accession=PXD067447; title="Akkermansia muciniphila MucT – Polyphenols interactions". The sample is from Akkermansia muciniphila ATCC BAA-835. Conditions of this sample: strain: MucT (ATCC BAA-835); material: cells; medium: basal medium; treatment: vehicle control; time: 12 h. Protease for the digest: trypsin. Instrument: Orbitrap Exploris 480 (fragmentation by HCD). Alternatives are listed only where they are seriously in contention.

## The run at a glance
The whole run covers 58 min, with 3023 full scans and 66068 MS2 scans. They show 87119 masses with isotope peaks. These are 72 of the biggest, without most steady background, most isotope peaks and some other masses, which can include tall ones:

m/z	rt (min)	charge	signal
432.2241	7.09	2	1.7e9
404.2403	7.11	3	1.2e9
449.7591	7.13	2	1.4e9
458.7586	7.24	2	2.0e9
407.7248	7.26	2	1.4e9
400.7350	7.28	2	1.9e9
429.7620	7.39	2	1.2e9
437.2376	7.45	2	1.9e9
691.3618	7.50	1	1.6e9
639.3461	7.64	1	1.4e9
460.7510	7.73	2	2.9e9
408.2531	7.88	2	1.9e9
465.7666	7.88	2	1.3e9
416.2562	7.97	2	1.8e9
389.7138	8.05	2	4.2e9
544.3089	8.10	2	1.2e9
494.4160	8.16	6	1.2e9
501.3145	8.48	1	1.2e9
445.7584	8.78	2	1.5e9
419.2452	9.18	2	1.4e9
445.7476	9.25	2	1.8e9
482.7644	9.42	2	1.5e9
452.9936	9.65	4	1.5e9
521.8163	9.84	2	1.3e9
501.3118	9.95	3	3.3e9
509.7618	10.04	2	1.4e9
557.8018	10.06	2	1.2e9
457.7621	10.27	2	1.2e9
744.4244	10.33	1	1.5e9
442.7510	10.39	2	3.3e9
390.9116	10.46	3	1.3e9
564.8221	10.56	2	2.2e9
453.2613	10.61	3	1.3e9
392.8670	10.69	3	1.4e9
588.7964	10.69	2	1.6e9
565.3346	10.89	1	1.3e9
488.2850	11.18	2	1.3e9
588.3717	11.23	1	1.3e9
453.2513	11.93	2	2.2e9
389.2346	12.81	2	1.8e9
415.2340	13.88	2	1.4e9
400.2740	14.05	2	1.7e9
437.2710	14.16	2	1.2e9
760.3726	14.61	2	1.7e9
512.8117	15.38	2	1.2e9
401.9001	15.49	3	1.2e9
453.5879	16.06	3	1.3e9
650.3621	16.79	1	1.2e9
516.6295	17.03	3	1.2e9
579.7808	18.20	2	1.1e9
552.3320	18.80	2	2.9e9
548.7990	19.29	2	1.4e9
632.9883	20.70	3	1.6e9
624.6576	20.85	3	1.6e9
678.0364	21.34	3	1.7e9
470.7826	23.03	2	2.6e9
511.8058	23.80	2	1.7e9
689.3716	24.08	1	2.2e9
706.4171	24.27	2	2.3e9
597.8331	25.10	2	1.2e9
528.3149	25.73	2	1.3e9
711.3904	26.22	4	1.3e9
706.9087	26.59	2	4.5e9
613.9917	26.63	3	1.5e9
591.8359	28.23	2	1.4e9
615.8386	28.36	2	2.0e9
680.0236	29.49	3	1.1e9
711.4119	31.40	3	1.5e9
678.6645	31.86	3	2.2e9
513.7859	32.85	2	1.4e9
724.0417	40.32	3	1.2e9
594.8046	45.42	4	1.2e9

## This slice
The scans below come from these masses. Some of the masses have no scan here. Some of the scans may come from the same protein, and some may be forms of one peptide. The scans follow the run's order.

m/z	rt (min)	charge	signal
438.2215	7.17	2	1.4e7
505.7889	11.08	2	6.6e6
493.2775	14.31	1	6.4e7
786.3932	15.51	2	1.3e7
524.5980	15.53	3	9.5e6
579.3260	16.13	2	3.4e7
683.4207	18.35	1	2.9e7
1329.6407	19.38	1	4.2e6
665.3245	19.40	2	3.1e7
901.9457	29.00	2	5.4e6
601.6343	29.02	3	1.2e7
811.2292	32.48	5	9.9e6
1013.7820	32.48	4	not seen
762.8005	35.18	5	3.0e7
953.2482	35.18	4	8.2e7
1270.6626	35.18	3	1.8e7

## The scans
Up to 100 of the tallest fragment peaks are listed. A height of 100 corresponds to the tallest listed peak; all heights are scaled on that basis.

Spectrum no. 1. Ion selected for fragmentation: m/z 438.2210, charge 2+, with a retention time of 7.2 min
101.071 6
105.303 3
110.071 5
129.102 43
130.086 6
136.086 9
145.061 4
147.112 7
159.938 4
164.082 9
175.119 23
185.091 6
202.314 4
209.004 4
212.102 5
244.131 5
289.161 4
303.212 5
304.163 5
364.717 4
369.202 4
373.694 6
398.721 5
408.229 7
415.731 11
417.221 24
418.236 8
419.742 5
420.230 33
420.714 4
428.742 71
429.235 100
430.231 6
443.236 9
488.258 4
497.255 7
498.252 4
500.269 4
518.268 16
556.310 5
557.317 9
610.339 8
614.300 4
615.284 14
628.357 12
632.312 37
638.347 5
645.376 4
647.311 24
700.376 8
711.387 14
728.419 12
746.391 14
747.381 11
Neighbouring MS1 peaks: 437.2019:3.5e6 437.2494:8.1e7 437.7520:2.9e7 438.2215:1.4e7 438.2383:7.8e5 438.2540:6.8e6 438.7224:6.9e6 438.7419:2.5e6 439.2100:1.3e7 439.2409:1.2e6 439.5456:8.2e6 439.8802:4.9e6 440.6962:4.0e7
Proposed sequence: SGVNTGAGGR
P(correct): 0.99
Protein: FtsX-like permease family protein (Amuc_0104, B2ULQ5)
Interpreted peaks:
ion	m/z
b(2)	145.061
y(1)	175.119
b(3)	244.131
y(3)	289.161
y(5)	417.221
y(6)	518.268
y(7)-H2O	614.300
y(7)-NH3	615.284
y(7)	632.312

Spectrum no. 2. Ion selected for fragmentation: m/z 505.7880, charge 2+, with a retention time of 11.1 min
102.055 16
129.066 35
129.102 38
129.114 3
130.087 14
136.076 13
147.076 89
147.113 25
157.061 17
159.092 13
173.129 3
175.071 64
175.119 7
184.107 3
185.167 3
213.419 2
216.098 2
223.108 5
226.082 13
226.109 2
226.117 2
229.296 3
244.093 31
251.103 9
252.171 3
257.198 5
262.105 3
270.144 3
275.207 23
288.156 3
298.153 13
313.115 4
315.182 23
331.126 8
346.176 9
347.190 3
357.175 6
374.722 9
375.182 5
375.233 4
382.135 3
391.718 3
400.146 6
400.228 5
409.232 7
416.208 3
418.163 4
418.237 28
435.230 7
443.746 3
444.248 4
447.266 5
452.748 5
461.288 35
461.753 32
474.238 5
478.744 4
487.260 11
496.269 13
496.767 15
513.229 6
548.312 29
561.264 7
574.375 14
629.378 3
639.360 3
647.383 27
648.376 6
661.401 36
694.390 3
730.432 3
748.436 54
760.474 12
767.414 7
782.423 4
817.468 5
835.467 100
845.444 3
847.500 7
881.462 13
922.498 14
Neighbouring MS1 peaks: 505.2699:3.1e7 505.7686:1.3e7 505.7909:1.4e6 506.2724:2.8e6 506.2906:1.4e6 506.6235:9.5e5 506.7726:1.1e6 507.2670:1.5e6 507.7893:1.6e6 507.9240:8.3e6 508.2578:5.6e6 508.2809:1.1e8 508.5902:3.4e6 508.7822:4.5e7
Proposed sequence: YSIVTSGKR
P(correct): 0.90
Protein: Biotin synthase (bioB, B2UNW0)
Interpreted peaks:
ion	m/z
immonium R	129.114
immonium Y	136.076
y(1)	175.119
a(2)	223.108
b(2)	251.103
b(3)-H2O	346.176
y(4)	447.266
y(5)	548.312
y(6)-H2O	629.378
y(6)	647.383
y(7)	760.474
y(8)	847.500
Likely co-fragmented peptide: SSSSSIWKK (2+), giving y(1) 147.113, b(2) 175.071, b(3) 262.105, y(2) 275.207, y(3) 461.288, y(4) 574.375, y(5) 661.401, y(6) 748.436, y(7) 835.467, y(8) 922.498

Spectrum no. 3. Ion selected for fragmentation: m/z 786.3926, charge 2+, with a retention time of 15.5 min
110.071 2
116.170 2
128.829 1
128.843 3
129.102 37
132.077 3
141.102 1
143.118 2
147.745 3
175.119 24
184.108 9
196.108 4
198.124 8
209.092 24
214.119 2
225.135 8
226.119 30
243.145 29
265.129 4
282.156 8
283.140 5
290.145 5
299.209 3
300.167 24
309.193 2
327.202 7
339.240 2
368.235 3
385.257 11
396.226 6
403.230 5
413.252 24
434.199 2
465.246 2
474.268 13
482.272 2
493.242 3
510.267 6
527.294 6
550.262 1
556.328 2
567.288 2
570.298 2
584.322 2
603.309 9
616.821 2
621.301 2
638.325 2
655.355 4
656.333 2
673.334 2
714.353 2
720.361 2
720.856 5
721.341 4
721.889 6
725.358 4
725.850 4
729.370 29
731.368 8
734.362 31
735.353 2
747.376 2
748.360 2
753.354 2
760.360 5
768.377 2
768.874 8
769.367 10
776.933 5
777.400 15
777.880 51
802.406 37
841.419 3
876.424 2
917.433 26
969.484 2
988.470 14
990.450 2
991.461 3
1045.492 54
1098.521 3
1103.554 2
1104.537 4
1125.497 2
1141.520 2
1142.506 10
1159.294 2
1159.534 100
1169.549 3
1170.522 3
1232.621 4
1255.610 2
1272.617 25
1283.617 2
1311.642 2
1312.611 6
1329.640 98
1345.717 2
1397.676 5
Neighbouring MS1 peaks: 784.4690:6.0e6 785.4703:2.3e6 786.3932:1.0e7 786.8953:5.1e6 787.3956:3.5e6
Proposed sequence: NKGINGADAQEALDR
P(correct): 0.99
Protein: Serine hydroxymethyltransferase (glyA, B2UM06)
Interpreted peaks:
ion	m/z
y(1)	175.119
b(2)-H2O	225.135
b(2)-NH3	226.119
b(2)	243.145
b(3)-H2O	282.156
b(3)-NH3	283.140
y(2)	290.145
KGI internal	299.209
b(3)	300.167
a(4)	385.257
b(4)-NH3	396.226
y(3)	403.230
b(4)	413.252
y(4)	474.268
b(5)-NH3	510.267
b(5)	527.294
b(6)-NH3	567.288
y(5)	603.309
b(7)-NH3	638.325
b(7)	655.355
y(14)-H2O++	720.361
y(14)-NH3++	720.856
y(14)++	729.370
y(6)	731.368
b(8)-NH3	753.354
prec-NH3++	777.880
y(7)	802.406
b(9)	841.419
y(8)	917.433
b(10)	969.484
y(9)	988.470
y(10)	1045.492
b(11)	1098.521
y(11)-H2O	1141.520
y(11)-NH3	1142.506
y(11)	1159.534
b(12)	1169.549
y(12)	1272.617
y(13)-NH3	1312.611
y(13)	1329.640
b(14)	1397.676

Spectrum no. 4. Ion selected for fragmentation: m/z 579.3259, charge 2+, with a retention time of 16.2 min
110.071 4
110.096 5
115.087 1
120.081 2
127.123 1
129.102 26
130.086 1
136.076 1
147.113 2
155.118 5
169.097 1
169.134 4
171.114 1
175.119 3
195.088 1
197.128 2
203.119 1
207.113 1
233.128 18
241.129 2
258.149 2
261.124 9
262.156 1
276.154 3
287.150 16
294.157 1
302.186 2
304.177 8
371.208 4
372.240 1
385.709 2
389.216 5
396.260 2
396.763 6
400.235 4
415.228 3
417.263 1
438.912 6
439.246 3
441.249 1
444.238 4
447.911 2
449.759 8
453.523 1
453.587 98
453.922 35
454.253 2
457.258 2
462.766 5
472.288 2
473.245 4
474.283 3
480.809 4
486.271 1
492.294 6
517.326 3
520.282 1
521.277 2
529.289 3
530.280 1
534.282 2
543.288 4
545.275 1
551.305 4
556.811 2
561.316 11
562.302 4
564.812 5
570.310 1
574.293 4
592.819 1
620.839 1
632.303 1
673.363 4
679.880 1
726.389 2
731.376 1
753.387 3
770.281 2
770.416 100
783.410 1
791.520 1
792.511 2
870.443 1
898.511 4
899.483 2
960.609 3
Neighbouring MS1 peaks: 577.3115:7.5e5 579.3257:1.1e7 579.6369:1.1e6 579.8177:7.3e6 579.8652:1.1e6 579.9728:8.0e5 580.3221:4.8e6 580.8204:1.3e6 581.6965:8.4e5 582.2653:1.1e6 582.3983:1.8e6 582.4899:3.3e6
Proposed sequence: none found

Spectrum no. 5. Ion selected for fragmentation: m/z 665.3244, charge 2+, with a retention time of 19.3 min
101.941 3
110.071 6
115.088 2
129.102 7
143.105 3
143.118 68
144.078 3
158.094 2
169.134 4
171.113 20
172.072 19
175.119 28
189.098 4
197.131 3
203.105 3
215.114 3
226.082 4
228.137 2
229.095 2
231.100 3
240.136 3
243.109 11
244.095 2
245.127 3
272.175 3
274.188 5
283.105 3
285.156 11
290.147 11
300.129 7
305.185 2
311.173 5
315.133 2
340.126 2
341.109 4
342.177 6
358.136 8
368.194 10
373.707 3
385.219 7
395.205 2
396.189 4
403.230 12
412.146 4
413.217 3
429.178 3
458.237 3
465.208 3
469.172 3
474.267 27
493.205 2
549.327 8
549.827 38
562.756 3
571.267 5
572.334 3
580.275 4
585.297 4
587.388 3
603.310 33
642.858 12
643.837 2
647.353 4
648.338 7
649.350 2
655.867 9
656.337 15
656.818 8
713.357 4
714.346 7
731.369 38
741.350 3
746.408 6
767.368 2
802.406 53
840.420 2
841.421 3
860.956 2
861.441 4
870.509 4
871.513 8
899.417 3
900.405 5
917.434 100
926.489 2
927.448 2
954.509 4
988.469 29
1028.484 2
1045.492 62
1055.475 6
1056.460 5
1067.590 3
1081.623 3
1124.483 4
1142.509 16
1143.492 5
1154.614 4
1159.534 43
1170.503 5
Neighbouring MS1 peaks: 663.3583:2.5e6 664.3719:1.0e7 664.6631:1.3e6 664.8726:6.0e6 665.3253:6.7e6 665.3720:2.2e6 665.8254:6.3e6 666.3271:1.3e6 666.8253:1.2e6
Relative to scan 3, this peptide measures about 242.14 Da lighter. Shared peaks include scan 3's y(4), y(5), y(6), y(7), y(8), y(9), y(10) and y(11). Shifted by that mass: scan 3's b(4) to 171.113 (b(2) here), b(5) to 285.156 (b(3) here), b(7) to 413.217 (b(5) here).
Proposed sequence: GINGADAQEALDR
P(correct): 0.99
Protein: Serine hydroxymethyltransferase (glyA, B2UM06)
Interpreted peaks:
ion	m/z
a(2)	143.118
NG-CO internal	144.078
y(1)-NH3	158.094
b(2)	171.113
NG internal	172.072
y(1)	175.119
NGA internal	243.109
GAD internal	244.095
b(3)	285.156
y(2)	290.147
b(4)	342.177
NGAD internal	358.136
y(3)-H2O	385.219
b(5)-H2O	395.205
b(5)-NH3	396.189
y(3)	403.230
b(5)	413.217
y(4)	474.267
y(11)-H2O++	571.267
y(11)++	580.275
y(5)-H2O	585.297
y(5)	603.310
y(6)-H2O	713.357
y(6)-NH3	714.346
y(6)	731.369
y(7)	802.406
y(8)-H2O	899.417
y(8)-NH3	900.405
y(8)	917.434
y(9)	988.469
y(10)	1045.492
y(11)-NH3	1142.509
y(11)	1159.534
Likely co-fragmented peptide: TEARGPEVILSR (2+), giving b(2) 231.100, b(4) 458.237, y(5) 587.388, b(7) 741.350, b(8) 840.420, y(8) 870.509

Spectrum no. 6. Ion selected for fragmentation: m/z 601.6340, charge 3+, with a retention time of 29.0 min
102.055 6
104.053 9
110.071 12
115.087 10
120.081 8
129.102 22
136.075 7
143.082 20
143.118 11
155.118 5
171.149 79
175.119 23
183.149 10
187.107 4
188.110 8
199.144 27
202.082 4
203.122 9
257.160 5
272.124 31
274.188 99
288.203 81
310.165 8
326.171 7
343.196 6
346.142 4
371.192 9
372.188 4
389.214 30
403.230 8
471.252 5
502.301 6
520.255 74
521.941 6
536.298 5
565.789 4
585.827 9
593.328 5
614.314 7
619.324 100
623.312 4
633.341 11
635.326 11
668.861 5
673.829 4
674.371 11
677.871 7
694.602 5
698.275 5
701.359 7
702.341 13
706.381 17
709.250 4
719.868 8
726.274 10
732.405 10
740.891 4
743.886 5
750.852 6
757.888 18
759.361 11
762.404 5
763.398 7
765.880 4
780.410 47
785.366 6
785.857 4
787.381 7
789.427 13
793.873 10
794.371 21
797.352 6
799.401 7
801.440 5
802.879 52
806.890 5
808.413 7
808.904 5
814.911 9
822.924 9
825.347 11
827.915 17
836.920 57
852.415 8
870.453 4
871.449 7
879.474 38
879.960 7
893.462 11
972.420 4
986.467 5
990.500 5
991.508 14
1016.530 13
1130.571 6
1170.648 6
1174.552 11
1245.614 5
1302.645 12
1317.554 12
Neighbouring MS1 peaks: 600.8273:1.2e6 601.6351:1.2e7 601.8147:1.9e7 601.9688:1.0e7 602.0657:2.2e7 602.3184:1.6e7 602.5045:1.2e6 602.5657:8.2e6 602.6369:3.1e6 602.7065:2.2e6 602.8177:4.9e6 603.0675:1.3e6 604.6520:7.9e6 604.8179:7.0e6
Proposed sequence: VVSNGTDNHVFMVDLR
P(correct): 0.99
Protein: Serine hydroxymethyltransferase (glyA, B2UM06)
Interpreted peaks:
ion	m/z
immonium M	104.053
immonium H	110.071
immonium F	120.081
a(2)	171.149
y(1)	175.119
b(2)	199.144
y(2)	288.203
MVD internal	346.142
y(3)	403.230
y(4)	502.301
y(9)++	565.789
y(10)++	623.312
y(5)	633.341
y(11)++	673.829
y(12)++	702.341
y(13)-NH3++	750.852
y(13)++	759.361
y(6)-H2O	762.404
y(6)	780.410
y(14)-H2O++	793.873
y(14)-NH3++	794.371
y(14)++	802.879
y(15)++	852.415
y(7)	879.474
y(8)	1016.530
y(9)	1130.571
y(10)	1245.614
Likely co-fragmented peptide: AAEVKDTSLRVPSGCTGIVMDVR (4+), giving b(2) 143.082, b(3) 272.124, y(2) 274.188, b(4) 371.192, y(3) 389.214, y(4) 520.255, b(6) 614.314, y(5) 619.324, y(6) 732.405, y(7) 789.427, b(11) 1170.648

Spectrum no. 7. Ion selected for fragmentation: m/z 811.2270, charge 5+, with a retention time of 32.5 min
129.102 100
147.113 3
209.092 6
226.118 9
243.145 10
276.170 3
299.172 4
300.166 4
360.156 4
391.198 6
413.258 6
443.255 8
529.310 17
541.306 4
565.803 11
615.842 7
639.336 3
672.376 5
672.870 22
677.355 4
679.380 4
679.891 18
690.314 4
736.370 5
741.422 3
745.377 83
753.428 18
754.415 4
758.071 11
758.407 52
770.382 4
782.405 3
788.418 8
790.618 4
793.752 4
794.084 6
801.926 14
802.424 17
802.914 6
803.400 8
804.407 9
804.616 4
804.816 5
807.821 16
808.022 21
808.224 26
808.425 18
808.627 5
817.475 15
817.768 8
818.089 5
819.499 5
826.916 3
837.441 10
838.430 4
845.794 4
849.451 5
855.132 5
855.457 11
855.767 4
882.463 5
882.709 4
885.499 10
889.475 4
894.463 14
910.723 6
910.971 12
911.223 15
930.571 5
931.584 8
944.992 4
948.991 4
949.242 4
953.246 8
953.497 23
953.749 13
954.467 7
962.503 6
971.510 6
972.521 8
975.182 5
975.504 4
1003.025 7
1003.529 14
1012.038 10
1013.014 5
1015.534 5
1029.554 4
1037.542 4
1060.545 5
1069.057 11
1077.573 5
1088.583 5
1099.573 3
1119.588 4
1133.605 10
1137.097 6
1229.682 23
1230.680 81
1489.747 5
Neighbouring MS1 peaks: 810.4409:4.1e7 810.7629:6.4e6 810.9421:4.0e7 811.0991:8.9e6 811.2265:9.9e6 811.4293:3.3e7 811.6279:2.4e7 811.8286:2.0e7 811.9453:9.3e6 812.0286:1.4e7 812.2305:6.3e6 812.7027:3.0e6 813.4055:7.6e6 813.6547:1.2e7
Relative to scan 3, the neutral mass is about 2480.33 Da heavier. Shared peaks include that scan's b(2), b(3) and b(4).
Proposed sequence: NKGINGADAQEALDRVGITVNKNAIPFDTGSPMKPSGIR
P(correct): 0.90
Protein: Serine hydroxymethyltransferase (glyA, B2UM06)
Interpreted peaks:
ion	m/z
b(2)-NH3	226.118
b(2)	243.145
NAI internal	299.172
b(3)	300.166
PFD internal	360.156
b(4)	413.258
y(8)++	443.255
y(5)	529.310
y(11)++	565.803
y(18)+++	639.336
y(19)+++	677.355
y(14)-H2O++	736.370
y(14)++	745.377
b(8)	770.382
y(38)^5	788.418
b(23)+++	793.752
b(23)+++ isotope	794.084
y(15)++	801.926
y(15)++ isotope	802.424
prec-NH3^5	807.821
prec-NH3^5 isotope	808.022
prec-NH3^5 2nd isotope	808.224
prec-NH3^5 3rd isotope	808.425
b(16)++	826.916
y(16)++	837.441
b(25)+++	855.132
y(8)	885.499
y(17)++	894.463
b(19)-H2O++	953.497
b(19)++	962.503
y(9)	972.521
b(20)-H2O++	1003.025
b(20)-NH3++	1003.529
b(20)++	1012.038
y(19)++	1015.534
y(10)	1029.554
b(21)-NH3++	1060.545
b(21)++	1069.057
y(14)	1489.747
Likely co-fragmented peptide: DFKPSDLPPYTLVK (2+), giving y(1) 147.113, b(3) 391.198, b(6) 690.314, b(7) 803.400, y(8) 930.571, y(11) 1229.682

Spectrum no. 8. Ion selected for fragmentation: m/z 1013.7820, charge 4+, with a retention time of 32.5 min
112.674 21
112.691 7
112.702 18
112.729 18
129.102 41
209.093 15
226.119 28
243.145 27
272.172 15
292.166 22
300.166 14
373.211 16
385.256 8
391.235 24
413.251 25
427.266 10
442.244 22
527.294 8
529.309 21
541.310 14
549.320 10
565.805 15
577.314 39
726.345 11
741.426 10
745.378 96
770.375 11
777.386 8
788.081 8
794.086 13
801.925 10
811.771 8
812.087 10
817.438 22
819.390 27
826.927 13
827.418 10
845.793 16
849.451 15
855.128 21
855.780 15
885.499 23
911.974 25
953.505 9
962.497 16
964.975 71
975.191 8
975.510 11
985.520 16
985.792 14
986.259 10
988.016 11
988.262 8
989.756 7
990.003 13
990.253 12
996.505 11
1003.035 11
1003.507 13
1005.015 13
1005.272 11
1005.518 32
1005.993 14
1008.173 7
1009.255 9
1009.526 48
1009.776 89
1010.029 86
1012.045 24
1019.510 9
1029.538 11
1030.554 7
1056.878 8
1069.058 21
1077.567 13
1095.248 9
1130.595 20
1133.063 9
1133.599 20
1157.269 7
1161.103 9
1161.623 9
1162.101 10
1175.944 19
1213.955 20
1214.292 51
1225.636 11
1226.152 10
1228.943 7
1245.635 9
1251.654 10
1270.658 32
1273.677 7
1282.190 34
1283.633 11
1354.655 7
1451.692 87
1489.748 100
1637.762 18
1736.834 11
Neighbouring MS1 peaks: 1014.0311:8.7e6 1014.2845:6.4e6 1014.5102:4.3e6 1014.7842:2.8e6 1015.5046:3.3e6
Same neutral mass as scan 7, at another charge and at about the same time. The peaks in common include scan 7's b(25)+++, y(5), y(8), y(10), y(11)++, y(14), y(14)++ and y(15)++.
Proposed sequence: NKGINGADAQEALDRVGITVNKNAIPFDTGSPMKPSGIR
P(correct): 0.99
Protein: Serine hydroxymethyltransferase (glyA, B2UM06)
Interpreted peaks:
ion	m/z
b(2)-NH3	226.119
b(2)	243.145
a(3)	272.172
b(3)	300.166
a(4)	385.256
b(4)	413.251
KNAI internal	427.266
b(5)	527.294
y(5)	529.309
y(11)++	565.805
y(14)++	745.378
b(8)	770.375
b(15)++	777.386
y(15)++	801.925
b(24)+++	817.438
b(16)++	826.927
b(25)+++	855.128
y(8)	885.499
b(18)++	911.974
b(19)-H2O++	953.505
b(19)++	962.497
y(28)+++	985.520
b(20)-H2O++	1003.035
b(20)-NH3++	1003.507
prec-NH3++++	1009.526
prec-NH3++++ isotope	1009.776
prec-NH3++++ 2nd isotope	1010.029
b(20)++	1012.045
y(10)	1029.538
b(21)++	1069.058
y(11)	1130.595
y(34)+++	1175.944
y(35)+++	1213.955
y(35)+++ isotope	1214.292
b(24)++	1225.636
y(12)	1245.635
y(36)+++	1251.654
y(37)+++	1270.658
b(25)-NH3++	1273.677
b(25)++	1282.190
y(14)	1489.748
Likely co-fragmented peptide: YKVWPSFDEITTSTPEK (2+), giving b(2) 292.166, y(3) 373.211, b(3) 391.235, b(4) 577.314, y(9) 1005.518, y(13) 1451.692, y(14) 1637.762, y(15) 1736.834

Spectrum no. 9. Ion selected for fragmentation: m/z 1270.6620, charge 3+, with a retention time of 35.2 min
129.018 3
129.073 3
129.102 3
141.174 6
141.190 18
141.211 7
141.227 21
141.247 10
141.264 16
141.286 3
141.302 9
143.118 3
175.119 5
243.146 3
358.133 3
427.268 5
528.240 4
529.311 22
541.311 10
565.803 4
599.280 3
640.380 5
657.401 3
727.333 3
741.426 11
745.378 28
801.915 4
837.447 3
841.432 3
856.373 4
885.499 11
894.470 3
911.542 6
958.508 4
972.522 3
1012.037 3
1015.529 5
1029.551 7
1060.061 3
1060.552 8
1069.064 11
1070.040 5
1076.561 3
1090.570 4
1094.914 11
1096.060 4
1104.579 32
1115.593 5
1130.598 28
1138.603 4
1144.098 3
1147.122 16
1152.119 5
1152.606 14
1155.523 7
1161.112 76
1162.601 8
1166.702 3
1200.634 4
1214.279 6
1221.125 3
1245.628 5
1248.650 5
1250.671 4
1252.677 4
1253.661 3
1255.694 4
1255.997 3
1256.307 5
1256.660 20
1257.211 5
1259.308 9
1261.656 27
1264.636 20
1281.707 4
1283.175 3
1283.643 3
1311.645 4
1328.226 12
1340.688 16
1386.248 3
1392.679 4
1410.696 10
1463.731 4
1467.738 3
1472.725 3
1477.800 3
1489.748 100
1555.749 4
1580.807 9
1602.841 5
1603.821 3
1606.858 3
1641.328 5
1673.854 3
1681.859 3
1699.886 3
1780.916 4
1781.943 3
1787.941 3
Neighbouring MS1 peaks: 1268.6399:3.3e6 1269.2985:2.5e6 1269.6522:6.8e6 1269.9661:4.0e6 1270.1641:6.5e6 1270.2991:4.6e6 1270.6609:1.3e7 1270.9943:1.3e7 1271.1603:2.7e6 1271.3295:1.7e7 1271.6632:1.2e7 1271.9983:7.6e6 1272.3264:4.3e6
Against scan 7, the neutral mass is about 242.13 Da lighter. The peaks in common include scan 7's y(10), y(11)++, y(14), y(14)++, y(15)++, y(16)++, y(17)++ and y(19)++. Shifted by that mass, divided by the ion's charge: scan 7's b(8) to 528.240 (b(6) here), b(19)++ to 841.432 (b(17)++ here).
Proposed sequence: GINGADAQEALDRVGITVNKNAIPFDTGSPMKPSGIR
P(correct): 0.99
Protein: Serine hydroxymethyltransferase (glyA, B2UM06)
Interpreted peaks:
ion	m/z
a(2)	143.118
y(1)	175.119
NK internal	243.146
NGAD internal	358.133
KNAI internal	427.268
b(6)	528.240
y(5)	529.311
y(11)++	565.803
b(7)	599.280
y(6)-NH3	640.380
y(6)	657.401
b(8)	727.333
y(14)++	745.378
y(15)++	801.915
y(16)++	837.447
b(17)++	841.432
b(9)	856.373
y(8)	885.499
y(17)++	894.470
y(18)++	958.508
y(9)	972.522
b(20)++	1012.037
y(19)++	1015.529
y(10)	1029.551
b(21)-H2O++	1060.061
b(21)-NH3++	1060.552
b(21)++	1069.064
b(22)-NH3++	1096.060
b(22)++	1104.579
y(21)++	1115.593
y(11)	1130.598
b(23)-H2O++	1152.119
b(23)-NH3++	1152.606
b(12)	1155.523
b(23)++	1161.112
y(23)++	1200.634
y(12)	1245.628
prec-H2O+++	1264.636
b(25)++	1283.175
a(13)	1283.643
b(13)	1311.645
y(25)++	1328.226
b(26)++	1340.688
y(13)	1392.679
b(14)	1410.696
b(15)	1467.738
y(14)-NH3	1472.725
y(28)++	1477.800
y(14)	1489.748
b(16)	1580.807
y(15)	1602.841
b(32)++	1641.328
y(16)	1673.854
b(17)	1681.859
b(18)	1780.916
y(17)	1787.941

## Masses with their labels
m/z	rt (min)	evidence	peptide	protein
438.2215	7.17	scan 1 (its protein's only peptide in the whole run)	SGVNTGAGGR	FtsX-like permease family protein (B2ULQ5) (rests on one peptide)
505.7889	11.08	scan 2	YSIVTSGKR	bioB
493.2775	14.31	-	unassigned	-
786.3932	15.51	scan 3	NKGINGADAQEALDR	glyA
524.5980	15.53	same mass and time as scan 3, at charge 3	NKGINGADAQEALDR	glyA
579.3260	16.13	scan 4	unassigned	-
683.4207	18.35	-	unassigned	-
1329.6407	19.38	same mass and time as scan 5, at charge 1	GINGADAQEALDR	glyA
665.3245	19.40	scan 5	GINGADAQEALDR	glyA
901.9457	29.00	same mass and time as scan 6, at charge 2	VVSNGTDNHVFMVDLR	glyA
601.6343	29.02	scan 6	VVSNGTDNHVFMVDLR	glyA
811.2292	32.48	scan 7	NKGINGADAQEALDRVGITVNKNAIPFDTGSPMKPSGIR	glyA
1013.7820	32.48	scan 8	NKGINGADAQEALDRVGITVNKNAIPFDTGSPMKPSGIR	glyA
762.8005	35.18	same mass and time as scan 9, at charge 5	GINGADAQEALDRVGITVNKNAIPFDTGSPMKPSGIR	glyA
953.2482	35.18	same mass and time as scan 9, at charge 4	GINGADAQEALDRVGITVNKNAIPFDTGSPMKPSGIR	glyA
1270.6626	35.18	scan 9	GINGADAQEALDRVGITVNKNAIPFDTGSPMKPSGIR	glyA

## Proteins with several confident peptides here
- Scans 3, 5, 6, 7, 8 and 9: 5 peptides of Serine hydroxymethyltransferase (glyA, B2UM06). These scans cover residues 452-506 of its 566 residues.